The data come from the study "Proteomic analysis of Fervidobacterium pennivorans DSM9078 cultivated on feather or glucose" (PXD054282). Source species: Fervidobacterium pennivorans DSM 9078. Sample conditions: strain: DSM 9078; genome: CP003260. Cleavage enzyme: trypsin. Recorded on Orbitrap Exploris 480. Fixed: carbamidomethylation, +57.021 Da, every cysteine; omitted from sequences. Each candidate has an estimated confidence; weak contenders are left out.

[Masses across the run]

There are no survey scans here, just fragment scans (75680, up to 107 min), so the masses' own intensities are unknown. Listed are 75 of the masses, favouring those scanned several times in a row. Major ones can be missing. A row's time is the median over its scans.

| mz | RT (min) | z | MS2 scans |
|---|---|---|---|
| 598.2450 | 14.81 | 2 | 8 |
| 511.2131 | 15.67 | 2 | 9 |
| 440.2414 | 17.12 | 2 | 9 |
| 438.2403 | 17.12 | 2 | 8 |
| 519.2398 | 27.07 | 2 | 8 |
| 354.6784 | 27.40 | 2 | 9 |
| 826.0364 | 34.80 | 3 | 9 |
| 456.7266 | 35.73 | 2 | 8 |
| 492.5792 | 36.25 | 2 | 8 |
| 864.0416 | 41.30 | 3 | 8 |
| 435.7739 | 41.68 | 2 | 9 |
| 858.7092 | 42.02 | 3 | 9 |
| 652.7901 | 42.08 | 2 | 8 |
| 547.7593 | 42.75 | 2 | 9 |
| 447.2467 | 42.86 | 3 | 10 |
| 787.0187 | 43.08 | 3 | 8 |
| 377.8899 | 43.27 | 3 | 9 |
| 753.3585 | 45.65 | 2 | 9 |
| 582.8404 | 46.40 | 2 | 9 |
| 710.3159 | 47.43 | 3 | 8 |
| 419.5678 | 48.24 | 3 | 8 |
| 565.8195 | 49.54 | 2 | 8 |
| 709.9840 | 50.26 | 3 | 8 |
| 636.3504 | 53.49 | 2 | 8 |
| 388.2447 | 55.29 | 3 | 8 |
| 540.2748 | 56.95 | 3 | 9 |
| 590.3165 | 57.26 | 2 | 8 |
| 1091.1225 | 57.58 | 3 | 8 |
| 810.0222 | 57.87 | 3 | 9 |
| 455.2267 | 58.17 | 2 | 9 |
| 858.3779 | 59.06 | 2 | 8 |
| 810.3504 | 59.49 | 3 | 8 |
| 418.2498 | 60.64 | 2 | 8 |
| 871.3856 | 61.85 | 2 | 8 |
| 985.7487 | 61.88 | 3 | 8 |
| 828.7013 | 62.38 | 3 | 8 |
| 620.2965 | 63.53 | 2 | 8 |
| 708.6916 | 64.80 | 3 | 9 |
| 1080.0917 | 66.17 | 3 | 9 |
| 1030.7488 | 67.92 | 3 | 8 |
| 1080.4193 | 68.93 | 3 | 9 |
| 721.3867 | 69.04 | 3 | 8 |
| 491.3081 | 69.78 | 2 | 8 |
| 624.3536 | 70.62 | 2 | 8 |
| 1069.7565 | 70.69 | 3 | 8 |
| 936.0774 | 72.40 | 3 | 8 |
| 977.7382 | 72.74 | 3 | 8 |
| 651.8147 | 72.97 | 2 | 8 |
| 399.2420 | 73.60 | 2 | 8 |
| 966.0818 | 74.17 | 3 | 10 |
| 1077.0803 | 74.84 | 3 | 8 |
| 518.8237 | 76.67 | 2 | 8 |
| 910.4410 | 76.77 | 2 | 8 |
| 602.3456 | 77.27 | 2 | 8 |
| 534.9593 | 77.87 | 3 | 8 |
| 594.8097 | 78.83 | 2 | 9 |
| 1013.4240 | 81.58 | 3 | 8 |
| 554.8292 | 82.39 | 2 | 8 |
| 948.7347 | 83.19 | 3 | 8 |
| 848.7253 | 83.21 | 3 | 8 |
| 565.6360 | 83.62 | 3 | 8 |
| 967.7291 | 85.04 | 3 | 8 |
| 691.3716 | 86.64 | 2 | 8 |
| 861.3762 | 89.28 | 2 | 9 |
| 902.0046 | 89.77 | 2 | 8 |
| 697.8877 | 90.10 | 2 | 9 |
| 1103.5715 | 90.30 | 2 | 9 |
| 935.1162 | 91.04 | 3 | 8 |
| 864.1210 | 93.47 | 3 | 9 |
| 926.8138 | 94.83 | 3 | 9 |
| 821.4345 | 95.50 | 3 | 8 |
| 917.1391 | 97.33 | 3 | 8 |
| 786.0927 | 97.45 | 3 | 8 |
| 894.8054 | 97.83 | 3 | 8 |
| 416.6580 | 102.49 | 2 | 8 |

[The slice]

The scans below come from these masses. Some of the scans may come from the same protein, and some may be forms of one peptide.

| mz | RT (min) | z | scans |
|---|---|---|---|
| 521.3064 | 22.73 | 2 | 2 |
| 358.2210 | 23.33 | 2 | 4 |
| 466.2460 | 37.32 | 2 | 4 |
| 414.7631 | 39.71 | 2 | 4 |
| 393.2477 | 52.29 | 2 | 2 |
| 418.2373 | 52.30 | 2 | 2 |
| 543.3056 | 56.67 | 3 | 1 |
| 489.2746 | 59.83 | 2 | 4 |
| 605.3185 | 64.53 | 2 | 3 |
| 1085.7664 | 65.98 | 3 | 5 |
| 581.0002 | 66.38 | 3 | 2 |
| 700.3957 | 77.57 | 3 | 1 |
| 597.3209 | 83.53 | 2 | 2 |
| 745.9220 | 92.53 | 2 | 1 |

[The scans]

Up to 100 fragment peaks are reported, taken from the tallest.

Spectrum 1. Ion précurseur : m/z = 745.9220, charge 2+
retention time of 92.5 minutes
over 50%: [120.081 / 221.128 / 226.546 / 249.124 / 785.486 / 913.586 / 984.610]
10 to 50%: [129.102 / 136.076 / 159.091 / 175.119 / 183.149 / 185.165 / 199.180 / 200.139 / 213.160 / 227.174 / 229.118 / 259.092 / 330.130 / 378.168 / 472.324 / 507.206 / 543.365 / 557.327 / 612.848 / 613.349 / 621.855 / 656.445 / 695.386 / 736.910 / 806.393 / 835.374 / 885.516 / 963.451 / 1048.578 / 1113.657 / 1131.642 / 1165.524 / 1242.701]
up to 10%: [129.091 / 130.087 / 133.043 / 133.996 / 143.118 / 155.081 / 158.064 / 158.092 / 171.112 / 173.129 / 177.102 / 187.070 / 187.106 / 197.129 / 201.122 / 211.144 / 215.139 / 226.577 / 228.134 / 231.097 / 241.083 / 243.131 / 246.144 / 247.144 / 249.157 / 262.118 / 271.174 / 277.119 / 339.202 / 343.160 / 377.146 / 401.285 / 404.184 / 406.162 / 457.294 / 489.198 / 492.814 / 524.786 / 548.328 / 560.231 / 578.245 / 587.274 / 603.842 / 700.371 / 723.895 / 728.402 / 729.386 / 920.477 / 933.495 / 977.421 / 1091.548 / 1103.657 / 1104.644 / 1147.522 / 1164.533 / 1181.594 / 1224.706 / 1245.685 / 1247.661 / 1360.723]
What it could be:
1. TFEEAKELAAILR, probable
Protein: Protein translocase subunit SecD (secD, H9UE72)
Peak annotations:
120.081: imm F
158.092: y1-NH3
175.119: y1
199.180: internal-IL-CO
200.139: internal-AK
215.139: internal-EL-CO
221.128: a2
227.174: internal-IL
231.097: internal-EE-CO
241.083: internal-EE-H2O
243.131: internal-EL
249.124: b2
259.092: internal-EE
271.174: y2-NH3
277.119: internal-FE
330.130: internal-EEA
378.168: b3
401.285: y3
406.162: internal-FEE
457.294: y8++
472.324: y4
489.198: b4-H2O
492.814: y9++
507.206: b4
543.365: y5
548.328: y10-H2O++
557.327: y10++
560.231: b5-H2O
578.245: b5
612.848: y11-H2O++
613.349: y11-NH3++
621.855: y11++
656.445: y6
695.386: y12++
736.910: parent-H2O++
785.486: y7
835.374: b7
913.586: y8
984.610: y9
1113.657: y10
1224.706: y11-H2O
1242.701: y11

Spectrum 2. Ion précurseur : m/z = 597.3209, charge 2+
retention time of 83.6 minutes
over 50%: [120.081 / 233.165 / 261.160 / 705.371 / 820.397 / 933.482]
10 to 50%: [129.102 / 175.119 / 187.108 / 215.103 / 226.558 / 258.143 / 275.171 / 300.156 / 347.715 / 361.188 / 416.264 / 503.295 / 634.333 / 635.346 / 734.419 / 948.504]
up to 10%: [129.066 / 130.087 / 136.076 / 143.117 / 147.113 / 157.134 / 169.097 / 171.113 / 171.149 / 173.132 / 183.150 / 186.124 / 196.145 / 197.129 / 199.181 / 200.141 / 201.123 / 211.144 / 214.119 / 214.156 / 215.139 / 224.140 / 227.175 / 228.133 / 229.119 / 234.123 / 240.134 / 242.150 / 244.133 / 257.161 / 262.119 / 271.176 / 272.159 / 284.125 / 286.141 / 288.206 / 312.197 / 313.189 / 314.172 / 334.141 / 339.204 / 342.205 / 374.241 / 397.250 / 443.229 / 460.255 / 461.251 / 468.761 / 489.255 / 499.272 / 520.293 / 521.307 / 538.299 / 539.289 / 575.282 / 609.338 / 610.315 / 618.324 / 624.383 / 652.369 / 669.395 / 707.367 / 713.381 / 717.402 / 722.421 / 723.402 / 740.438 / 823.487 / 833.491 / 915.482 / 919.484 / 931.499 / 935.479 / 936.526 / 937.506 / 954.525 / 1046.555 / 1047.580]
What it could be:
1. FLLDAMSGAIR, confident
Protein: Protein translocase subunit SecD (secD, H9UE72)
Peak annotations:
120.081: imm F
129.066: internal-GA
175.119: y1
199.181: internal-LL-CO
201.123: internal-LD-CO
227.175: internal-LL
229.119: internal-LD
233.165: a2
261.160: b2
271.176: y2-NH3
288.206: y2
300.156: internal-LDA
342.205: internal-LLD
374.241: b3
416.264: y4
503.295: y5
634.333: y6
705.371: y7
820.397: y8
933.482: y9
Probable co-eluting peptide: QLAKDIAVDVVNFVQK, charge 3, m/z 596.34; its peaks: y1 147.113, b2 242.150, y2 275.171, b3 313.189, y4 521.307, y5 635.346, b6 669.395, y6 734.419, y7 833.491, b9 954.525, y9 1047.580

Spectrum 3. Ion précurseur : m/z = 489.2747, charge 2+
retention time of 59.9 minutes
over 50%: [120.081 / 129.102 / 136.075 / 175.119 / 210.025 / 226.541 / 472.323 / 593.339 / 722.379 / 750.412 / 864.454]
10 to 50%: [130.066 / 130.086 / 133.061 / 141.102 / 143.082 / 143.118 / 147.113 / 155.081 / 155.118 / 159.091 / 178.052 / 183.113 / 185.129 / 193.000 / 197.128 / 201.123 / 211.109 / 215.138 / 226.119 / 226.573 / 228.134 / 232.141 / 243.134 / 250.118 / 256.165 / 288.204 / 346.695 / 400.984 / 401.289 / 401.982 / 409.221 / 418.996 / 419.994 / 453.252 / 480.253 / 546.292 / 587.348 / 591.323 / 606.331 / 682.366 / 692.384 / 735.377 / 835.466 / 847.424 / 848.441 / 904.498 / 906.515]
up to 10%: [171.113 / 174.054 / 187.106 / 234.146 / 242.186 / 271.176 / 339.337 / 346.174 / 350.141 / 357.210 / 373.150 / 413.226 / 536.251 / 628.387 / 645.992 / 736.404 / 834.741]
What it could be:
1. AAIEIAFSR, confident
Protein: Protein translocase subunit SecD (secD, H9UE72)
Peak annotations:
120.081: imm F
143.082: b2
175.119: y1
256.165: b3
409.221: y3
480.253: y4
593.339: y5
722.379: y6
835.466: y7
906.515: y8

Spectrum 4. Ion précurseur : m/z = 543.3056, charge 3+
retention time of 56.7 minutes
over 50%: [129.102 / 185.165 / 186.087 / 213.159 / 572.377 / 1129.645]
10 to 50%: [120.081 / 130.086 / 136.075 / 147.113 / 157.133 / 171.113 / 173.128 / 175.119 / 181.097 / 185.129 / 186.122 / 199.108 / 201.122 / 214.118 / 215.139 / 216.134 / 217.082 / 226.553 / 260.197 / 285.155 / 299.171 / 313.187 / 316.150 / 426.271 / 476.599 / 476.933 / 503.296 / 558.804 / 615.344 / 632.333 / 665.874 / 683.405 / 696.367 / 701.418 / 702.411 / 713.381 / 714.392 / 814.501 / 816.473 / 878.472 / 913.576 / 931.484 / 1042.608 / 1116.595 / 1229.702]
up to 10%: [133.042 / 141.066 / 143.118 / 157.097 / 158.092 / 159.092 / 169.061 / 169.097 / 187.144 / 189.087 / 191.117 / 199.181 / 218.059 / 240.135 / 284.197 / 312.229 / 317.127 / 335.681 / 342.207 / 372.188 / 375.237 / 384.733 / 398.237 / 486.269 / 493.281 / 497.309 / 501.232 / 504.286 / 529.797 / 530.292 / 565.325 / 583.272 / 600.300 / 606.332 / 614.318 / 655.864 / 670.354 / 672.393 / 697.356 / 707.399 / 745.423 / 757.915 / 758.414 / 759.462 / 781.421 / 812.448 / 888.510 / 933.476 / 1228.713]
What it could be:
1. ISPTLGKDALEQSLR, confident
Protein: Protein translocase subunit SecD (secD, H9UE72)
Peak annotations:
158.092: y1-NH3
173.128: a2
175.119: y1
201.122: b2
375.237: y3
476.599: y13+++
476.933: y13+++ iso1
486.269: y4-NH3
503.296: y4
530.292: y9++
558.804: y10++
606.332: y11-H2O++
614.318: y5-H2O
615.344: y11++
632.333: y5
665.874: y12++
714.392: y13++
745.423: y6
757.915: y14++
758.414: y14++ iso1
812.448: b8
816.473: y7
931.484: y8
1116.595: y10
1229.702: y11

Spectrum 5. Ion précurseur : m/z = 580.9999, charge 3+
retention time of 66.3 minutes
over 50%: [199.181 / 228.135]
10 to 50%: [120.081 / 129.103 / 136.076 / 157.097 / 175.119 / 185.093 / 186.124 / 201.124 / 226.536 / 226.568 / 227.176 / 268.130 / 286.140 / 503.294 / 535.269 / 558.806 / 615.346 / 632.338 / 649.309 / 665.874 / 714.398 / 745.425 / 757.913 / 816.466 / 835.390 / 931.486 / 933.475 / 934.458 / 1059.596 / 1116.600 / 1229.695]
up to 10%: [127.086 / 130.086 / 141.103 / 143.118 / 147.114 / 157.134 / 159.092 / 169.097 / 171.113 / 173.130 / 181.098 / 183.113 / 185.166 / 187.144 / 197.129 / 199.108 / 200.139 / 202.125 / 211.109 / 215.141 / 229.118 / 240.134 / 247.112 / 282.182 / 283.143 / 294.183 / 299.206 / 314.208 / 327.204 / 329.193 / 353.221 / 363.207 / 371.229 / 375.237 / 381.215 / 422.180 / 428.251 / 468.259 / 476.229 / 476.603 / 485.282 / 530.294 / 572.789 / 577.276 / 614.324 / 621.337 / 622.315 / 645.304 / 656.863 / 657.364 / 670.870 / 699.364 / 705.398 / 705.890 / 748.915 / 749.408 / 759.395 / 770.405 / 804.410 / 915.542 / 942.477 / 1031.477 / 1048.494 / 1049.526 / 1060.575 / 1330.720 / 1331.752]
Compared with scan 4, this peptide measures about 113.08 Da heavier. Recurring here: scan 4's y10, y10++, y11, y11++, y12++, y13++, y13+++ and y14++. Moved by the same mass: that scan's b2 to 314.208 (b3 here).
What it could be:
1. LISPTLGKDALEQSLR, confident
Protein: Protein translocase subunit SecD (secD, H9UE72)
Peak annotations:
143.118: internal-LG-CO
157.097: internal-SP-CO
171.113: internal-LG
173.130: internal-IS-CO
175.119: y1
181.098: internal-PT-H2O
183.113: internal-IS-H2O
185.093: internal-SP
186.124: internal-GK
187.144: internal-TL-CO
197.129: internal-TL-H2O
199.108: internal-PT
199.181: a2
201.124: internal-IS
202.125: internal-IS iso1
215.141: internal-TL
227.176: b2
268.130: internal-SPT-H2O
286.140: internal-SPT
299.206: internal-LGK
314.208: b3
375.237: y3
428.251: internal-KDAL
476.603: y13+++
485.282: y4-H2O
503.294: y4
530.294: y9++
558.806: y10++
614.324: y5-H2O
615.346: y11++
632.338: y5
656.863: y12-H2O++
657.364: y12-NH3++
665.874: y12++
705.398: y13-H2O++
705.890: y13-NH3++
714.398: y13++
745.425: y6
748.915: y14-H2O++
749.408: y14-NH3++
757.913: y14++
816.466: y7
931.486: y8
1116.600: y10
1229.695: y11

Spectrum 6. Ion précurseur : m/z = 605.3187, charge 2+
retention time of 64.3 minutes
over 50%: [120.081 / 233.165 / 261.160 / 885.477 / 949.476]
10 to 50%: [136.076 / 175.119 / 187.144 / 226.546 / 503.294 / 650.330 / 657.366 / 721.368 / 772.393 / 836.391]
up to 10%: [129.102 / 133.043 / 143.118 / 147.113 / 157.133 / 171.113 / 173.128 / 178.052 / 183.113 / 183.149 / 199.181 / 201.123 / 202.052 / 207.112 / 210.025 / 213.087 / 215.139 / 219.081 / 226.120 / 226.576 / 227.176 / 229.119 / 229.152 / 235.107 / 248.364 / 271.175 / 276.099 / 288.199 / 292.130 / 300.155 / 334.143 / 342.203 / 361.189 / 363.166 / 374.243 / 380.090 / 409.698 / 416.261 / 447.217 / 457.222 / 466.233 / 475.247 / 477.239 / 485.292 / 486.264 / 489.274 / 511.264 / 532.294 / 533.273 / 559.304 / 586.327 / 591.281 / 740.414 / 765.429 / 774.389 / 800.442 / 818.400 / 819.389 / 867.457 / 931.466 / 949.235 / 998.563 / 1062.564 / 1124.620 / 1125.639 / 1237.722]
Relative to scan 2, this peptide measures about 16.00 Da heavier. The peaks in common include scan 2's b2, b3, y1, y2, y4 and y5. Shifted by that mass: scan 2's y6 to 650.330, y7 to 721.368, y8 to 836.391, y9 to 949.476.
What it could be:
1. FLLDAM(ox)SGAIR, confident
Protein: Protein translocase subunit SecD (secD, H9UE72)
Peak annotations:
120.081: imm F
175.119: y1
199.181: internal-LL-CO
201.123: internal-LD-CO
219.081: internal-AM(ox)
227.176: internal-LL
229.119: internal-LD
233.165: a2
261.160: b2
271.175: y2-NH3
288.199: y2
300.155: internal-LDA
342.203: internal-LLD
361.189: y7++
374.243: b3
409.698: y8-H2O++
416.261: y4
466.233: y9-H2O++
475.247: y9++
486.264: y5-NH3
489.274: b4
503.294: y5
586.327: y6-CH4SO
650.330: y6
657.366: y7-CH4SO
721.368: y7
772.393: y8-CH4SO
836.391: y8
885.477: y9-CH4SO
931.466: y9-H2O
949.476: y9
998.563: y10-CH4SO
1062.564: y10

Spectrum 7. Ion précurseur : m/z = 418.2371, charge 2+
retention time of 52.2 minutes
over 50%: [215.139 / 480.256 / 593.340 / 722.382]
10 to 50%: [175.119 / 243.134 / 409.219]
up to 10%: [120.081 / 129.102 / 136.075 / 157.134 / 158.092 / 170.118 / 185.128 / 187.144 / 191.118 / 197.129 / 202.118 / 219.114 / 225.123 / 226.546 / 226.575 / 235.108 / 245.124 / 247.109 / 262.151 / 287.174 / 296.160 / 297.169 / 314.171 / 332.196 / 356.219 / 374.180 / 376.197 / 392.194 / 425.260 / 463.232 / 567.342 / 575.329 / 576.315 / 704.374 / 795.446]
Compared with scan 3, this peptide measures about 142.08 Da lighter. The peaks in common include that scan's y1, y3, y4, y5 and y6.
What it could be:
1. IEIAFSR, confident
Protein: Protein translocase subunit SecD (secD, H9UE72)
Peak annotations:
120.081: imm F
157.134: internal-IA-CO
158.092: y1-NH3
175.119: y1
185.128: internal-IA
191.118: internal-AF-CO
215.139: a2
219.114: internal-AF
225.123: b2-H2O
235.108: internal-FS
243.134: b2
245.124: y2-NH3
262.151: y2
296.160: internal-EIA-H2O
314.171: internal-EIA
332.196: internal-IAF
356.219: b3
392.194: y3-NH3
409.219: y3
463.232: y4-NH3
480.256: y4
575.329: y5-H2O
576.315: y5-NH3
593.340: y5
704.374: y6-H2O
722.382: y6

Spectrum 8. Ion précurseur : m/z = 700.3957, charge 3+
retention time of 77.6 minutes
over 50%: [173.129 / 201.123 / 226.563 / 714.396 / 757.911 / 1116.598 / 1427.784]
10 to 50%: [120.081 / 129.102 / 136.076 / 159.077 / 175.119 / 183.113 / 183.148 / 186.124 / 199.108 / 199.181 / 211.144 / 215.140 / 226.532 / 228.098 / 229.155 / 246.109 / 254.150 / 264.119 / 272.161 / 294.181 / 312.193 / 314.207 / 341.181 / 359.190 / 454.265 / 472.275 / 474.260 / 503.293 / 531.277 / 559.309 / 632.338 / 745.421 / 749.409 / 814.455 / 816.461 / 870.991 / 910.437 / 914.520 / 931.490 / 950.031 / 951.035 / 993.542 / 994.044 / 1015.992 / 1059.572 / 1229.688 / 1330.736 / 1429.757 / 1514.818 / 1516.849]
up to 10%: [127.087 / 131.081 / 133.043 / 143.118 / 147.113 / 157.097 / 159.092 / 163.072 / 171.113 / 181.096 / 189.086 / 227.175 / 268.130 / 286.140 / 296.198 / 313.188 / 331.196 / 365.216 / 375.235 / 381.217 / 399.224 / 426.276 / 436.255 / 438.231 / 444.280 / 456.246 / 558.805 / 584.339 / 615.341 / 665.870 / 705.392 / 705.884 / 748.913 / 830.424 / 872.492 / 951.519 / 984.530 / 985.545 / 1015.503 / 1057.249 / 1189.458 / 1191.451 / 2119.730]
Compared with scan 5, this peptide measures about 358.19 Da heavier. The peaks in common include scan 5's y8, y10, y10++, y11, y11++, y12++, y13++ and y14++.
What it could be:
1. ISASLISPTLGKDALEQSLR, confident
Protein: Protein translocase subunit SecD (secD, H9UE72)
Peak annotations:
131.081: internal-SA-CO
143.118: internal-LG-CO
159.077: internal-SA
171.113: internal-LG
173.129: a2
175.119: y1
181.096: internal-PT-H2O
183.113: b2-H2O
186.124: internal-GK
199.108: internal-PT
199.181: internal-LI-CO
201.123: b2
215.140: internal-TL
227.175: internal-LI
228.098: internal-SAS-H2O
246.109: internal-SAS
254.150: b3-H2O
268.130: internal-SPT-H2O
272.161: b3
286.140: internal-SPT
294.181: internal-PTL-H2O
296.198: internal-SLI-H2O
312.193: internal-PTL
314.207: internal-SLI
331.196: a4
341.181: b4-H2O
359.190: b4
375.235: y3
399.224: internal-ISPT
444.280: a5
454.265: b5-H2O
472.275: b5
503.293: y4
558.805: y10++
615.341: y11++
632.338: y5
665.870: y12++
705.392: y13-H2O++
705.884: y13-NH3++
714.396: y13++
745.421: y6
748.913: y14-H2O++
749.409: y14-H2O++ iso1
757.911: y14++
814.455: y15++
816.461: y7
870.991: y16++
914.520: y17++
931.490: y8
950.031: y18++
984.530: y19-H2O++
993.542: y19++
994.044: y19++ iso1
1059.572: y9
1116.598: y10
1229.688: y11
1330.736: y12
1427.784: y13
1514.818: y14

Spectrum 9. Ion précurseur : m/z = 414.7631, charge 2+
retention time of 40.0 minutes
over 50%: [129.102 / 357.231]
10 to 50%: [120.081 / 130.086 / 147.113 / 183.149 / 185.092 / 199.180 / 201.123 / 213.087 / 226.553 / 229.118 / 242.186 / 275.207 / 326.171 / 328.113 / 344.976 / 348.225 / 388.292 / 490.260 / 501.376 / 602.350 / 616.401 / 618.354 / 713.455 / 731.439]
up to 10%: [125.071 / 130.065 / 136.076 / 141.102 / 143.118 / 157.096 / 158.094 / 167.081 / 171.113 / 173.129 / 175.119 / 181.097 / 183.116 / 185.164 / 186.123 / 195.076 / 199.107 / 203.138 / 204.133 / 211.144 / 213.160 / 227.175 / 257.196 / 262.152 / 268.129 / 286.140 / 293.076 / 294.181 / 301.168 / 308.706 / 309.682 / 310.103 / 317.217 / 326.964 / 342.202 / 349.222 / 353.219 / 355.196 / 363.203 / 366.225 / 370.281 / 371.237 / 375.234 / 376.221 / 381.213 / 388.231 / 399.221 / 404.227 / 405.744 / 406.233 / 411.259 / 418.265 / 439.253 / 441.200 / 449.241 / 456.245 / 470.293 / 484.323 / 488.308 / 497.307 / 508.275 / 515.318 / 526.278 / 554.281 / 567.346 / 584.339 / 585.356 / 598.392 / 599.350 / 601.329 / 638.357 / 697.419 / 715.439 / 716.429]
What it could be:
1. LISPTLGK, confident
Protein: Protein translocase subunit SecD (secD, H9UE72)
Peak annotations:
129.102: y1-H2O
130.086: y1-NH3
147.113: y1
186.123: y2-H2O
199.180: a2
201.123: y4-NH3++
204.133: y2
227.175: b2
268.129: internal-SPT-H2O
286.140: internal-SPT
317.217: y3
399.221: internal-ISPT
411.259: b4
418.265: y4
497.307: y5-H2O
515.318: y5
584.339: y6-H2O
602.350: y6
697.419: y7-H2O
715.439: y7

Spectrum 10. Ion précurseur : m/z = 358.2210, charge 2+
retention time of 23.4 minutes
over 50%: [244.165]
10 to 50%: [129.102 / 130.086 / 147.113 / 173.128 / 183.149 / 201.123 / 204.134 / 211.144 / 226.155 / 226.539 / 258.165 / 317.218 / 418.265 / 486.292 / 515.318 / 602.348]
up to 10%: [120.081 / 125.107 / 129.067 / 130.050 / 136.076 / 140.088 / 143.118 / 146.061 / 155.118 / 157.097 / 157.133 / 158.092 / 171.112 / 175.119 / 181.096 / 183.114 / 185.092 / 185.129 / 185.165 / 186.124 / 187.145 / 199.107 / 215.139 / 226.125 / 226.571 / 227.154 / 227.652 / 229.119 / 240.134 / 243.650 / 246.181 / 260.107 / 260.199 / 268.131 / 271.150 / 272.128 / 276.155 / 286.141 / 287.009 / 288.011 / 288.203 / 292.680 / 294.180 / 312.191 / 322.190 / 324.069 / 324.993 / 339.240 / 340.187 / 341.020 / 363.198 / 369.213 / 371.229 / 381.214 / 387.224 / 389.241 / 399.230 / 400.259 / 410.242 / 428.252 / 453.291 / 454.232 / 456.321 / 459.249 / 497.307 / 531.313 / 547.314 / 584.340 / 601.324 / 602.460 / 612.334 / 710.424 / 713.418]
Relative to scan 9, this peptide measures about 113.08 Da lighter. The peaks in common include scan 9's y1, y2, y3, y4, y5 and y6.
What it could be:
1. ISPTLGK, confident
Protein: Protein translocase subunit SecD (secD, H9UE72)
Peak annotations:
129.102: y1-H2O
130.086: y1-NH3
143.118: internal-LG-CO
147.113: y1
157.097: internal-SP-CO
171.112: internal-LG
173.128: a2
181.096: internal-PT-H2O
183.114: b2-H2O
185.092: internal-SP
186.124: y2-H2O
187.145: internal-TL-CO
199.107: internal-PT
201.123: b2
204.134: y2
215.139: internal-TL
258.165: y5++
268.131: internal-SPT-H2O
286.141: internal-SPT
294.180: internal-PTL-H2O
312.191: internal-PTL
317.218: y3
369.213: internal-PTLG
381.214: b4-H2O
400.259: y4-H2O
418.265: y4
497.307: y5-H2O
515.318: y5
584.340: y6-H2O
602.348: y6

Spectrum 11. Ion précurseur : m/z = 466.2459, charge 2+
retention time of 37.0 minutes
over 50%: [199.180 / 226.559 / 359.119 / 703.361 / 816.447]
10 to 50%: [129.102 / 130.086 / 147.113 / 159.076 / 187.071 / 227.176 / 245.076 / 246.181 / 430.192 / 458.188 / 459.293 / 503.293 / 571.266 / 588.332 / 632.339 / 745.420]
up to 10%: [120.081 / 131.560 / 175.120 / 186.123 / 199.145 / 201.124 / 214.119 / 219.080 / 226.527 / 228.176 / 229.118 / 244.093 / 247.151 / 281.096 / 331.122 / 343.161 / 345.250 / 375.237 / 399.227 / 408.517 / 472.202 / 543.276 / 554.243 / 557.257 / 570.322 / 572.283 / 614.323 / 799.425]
Against scan 4, this peptide measures about 696.42 Da lighter. The peaks in common include scan 4's y1, y3, y4, y5 and y6.
What it could be:
1. DALEQSLR, confident
Protein: Protein translocase subunit SecD (secD, H9UE72)
Peak annotations:
159.076: a2
175.120: y1
187.071: b2
375.237: y3
503.293: y4
557.257: b5
614.323: y5-H2O
632.339: y5
745.420: y6
799.425: y7-NH3
816.447: y7

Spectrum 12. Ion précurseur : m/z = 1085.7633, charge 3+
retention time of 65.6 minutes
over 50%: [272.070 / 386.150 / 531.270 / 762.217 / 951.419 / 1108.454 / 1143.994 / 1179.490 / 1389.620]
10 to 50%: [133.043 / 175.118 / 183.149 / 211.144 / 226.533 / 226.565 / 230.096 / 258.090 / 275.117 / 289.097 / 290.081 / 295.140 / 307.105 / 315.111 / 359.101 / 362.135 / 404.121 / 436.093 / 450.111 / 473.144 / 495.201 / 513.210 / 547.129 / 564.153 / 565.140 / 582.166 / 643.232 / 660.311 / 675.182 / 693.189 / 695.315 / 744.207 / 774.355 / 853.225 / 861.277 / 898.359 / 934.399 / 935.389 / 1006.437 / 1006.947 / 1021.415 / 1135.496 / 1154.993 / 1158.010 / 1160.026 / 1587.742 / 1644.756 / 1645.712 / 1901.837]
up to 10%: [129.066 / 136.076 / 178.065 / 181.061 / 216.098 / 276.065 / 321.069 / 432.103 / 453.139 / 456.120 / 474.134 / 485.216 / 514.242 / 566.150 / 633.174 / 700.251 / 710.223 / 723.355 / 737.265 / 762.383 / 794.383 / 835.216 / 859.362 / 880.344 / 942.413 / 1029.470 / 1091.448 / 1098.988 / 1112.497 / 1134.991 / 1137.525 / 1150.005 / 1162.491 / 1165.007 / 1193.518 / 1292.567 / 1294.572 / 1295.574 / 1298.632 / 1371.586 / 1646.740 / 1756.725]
What it could be: no reliable match

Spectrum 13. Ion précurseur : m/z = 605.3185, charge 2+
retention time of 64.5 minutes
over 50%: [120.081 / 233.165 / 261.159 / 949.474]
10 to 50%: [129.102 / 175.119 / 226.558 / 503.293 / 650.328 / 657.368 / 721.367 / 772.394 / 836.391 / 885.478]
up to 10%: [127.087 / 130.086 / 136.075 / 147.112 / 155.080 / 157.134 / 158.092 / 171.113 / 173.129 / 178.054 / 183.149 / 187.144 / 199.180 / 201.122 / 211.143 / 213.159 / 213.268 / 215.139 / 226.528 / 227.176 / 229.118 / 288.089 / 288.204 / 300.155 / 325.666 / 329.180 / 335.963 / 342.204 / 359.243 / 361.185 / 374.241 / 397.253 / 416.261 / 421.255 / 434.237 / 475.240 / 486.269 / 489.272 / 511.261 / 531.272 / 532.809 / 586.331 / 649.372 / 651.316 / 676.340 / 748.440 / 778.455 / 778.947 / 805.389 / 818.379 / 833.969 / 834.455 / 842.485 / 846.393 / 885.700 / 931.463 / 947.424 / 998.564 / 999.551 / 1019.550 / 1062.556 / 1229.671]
The same precursor as scan 6 and at about the same time. Recurring here: that scan's y5, y6, y7, y7++, y8, y9, y9++ and y10.
What it could be:
1. FLLDAM(ox)SGAIR, confident
Protein: Protein translocase subunit SecD (secD, H9UE72)
Peak annotations:
120.081: imm F
158.092: y1-NH3
175.119: y1
199.180: internal-LL-CO
201.122: internal-LD-CO
227.176: internal-LL
229.118: internal-LD
233.165: a2
261.159: b2
288.204: y2
300.155: internal-LDA
325.666: y6++
329.180: internal-SGAI
342.204: internal-LLD
359.243: y3
361.185: y7++
374.241: b3
416.261: y4
475.240: y9++
486.269: y5-NH3
489.272: b4
503.293: y5
586.331: y6-CH4SO
650.328: y6
657.368: y7-CH4SO
721.367: y7
772.394: y8-CH4SO
818.379: y8-H2O
836.391: y8
885.478: y9-CH4SO
931.463: y9-H2O
949.474: y9
998.564: y10-CH4SO
1062.556: y10

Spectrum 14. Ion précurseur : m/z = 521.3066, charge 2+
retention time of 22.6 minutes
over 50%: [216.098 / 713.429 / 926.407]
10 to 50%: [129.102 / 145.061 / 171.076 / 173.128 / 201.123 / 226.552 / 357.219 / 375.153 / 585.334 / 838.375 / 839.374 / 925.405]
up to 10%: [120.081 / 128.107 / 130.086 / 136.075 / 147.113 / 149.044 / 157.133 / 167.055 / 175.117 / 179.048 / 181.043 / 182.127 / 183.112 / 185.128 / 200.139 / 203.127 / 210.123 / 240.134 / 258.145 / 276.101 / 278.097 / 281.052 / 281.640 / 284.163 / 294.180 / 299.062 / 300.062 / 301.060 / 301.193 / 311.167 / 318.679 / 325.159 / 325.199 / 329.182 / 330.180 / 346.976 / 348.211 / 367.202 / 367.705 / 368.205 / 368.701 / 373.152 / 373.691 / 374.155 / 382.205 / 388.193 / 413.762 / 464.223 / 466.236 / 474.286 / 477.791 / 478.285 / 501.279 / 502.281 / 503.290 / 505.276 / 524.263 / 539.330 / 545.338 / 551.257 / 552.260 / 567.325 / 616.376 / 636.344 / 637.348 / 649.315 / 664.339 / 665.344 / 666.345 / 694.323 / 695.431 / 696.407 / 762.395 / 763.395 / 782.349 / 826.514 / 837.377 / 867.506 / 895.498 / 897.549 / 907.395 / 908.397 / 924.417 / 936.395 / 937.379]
What it could be:
1. SGALPARLEK, confident
Protein: Protein translocase subunit SecD (secD, H9UE72)
Peak annotations:
129.102: y1-H2O
130.086: y1-NH3
145.061: b2
147.113: y1
216.098: b3
258.145: y2-H2O
311.167: b4-H2O
318.679: b7-NH3++
325.199: internal-PAR
329.182: b4
348.211: y6-H2O++
357.219: y6++
413.762: y7++
477.791: y9++
545.338: y4
567.325: internal-PARLE
616.376: y5
636.344: b7-NH3
696.407: y6-NH3
713.429: y6
826.514: y7
867.506: a9
895.498: b9
897.549: y8

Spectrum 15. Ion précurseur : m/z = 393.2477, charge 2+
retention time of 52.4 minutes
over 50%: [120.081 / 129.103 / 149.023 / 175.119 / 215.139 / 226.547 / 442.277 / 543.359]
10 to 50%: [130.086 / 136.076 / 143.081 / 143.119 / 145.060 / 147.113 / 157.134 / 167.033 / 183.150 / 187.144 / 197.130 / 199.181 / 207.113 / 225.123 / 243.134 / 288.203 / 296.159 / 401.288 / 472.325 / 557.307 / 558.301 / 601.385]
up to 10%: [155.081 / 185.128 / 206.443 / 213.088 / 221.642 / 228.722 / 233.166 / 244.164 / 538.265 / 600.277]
Against scan 1, the neutral mass is about 705.35 Da lighter. The peaks in common include that scan's y1, y3, y4 and y5.
What it could be:
1. ELAAILR, confident
Protein: Protein translocase subunit SecD (secD, H9UE72)
Peak annotations:
175.119: y1
215.139: a2
225.123: b2-H2O
243.134: b2
288.203: y2
296.159: b3-H2O
401.288: y3
472.325: y4
543.359: y5

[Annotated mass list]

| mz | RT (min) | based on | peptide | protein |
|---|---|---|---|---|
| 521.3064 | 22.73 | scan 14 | SGALPARLEK | secD |
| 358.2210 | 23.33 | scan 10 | ISPTLGK | secD |
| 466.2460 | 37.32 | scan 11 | DALEQSLR | secD |
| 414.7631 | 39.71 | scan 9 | LISPTLGK | secD |
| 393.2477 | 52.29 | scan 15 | ELAAILR | secD |
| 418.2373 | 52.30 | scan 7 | IEIAFSR | secD |
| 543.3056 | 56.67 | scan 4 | ISPTLGKDALEQSLR | secD |
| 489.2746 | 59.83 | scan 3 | AAIEIAFSR | secD |
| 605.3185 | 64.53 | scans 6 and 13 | FLLDAM(ox)SGAIR | secD |
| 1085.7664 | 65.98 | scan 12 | unknown | - |
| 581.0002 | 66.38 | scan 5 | LISPTLGKDALEQSLR | secD |
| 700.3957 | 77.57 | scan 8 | ISASLISPTLGKDALEQSLR | secD |
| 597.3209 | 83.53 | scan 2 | FLLDAMSGAIR | secD |
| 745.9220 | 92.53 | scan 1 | TFEEAKELAAILR | secD |

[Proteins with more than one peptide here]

- Scans 1, 2, 3, 4, 5, 6, 7, 8, 9, 10, 11, 13, 14 and 15: 12 peptides of Protein translocase subunit SecD (secD, H9UE72). These scans cover residues 271-313, 397-405 and 456-466 of its 474 residues.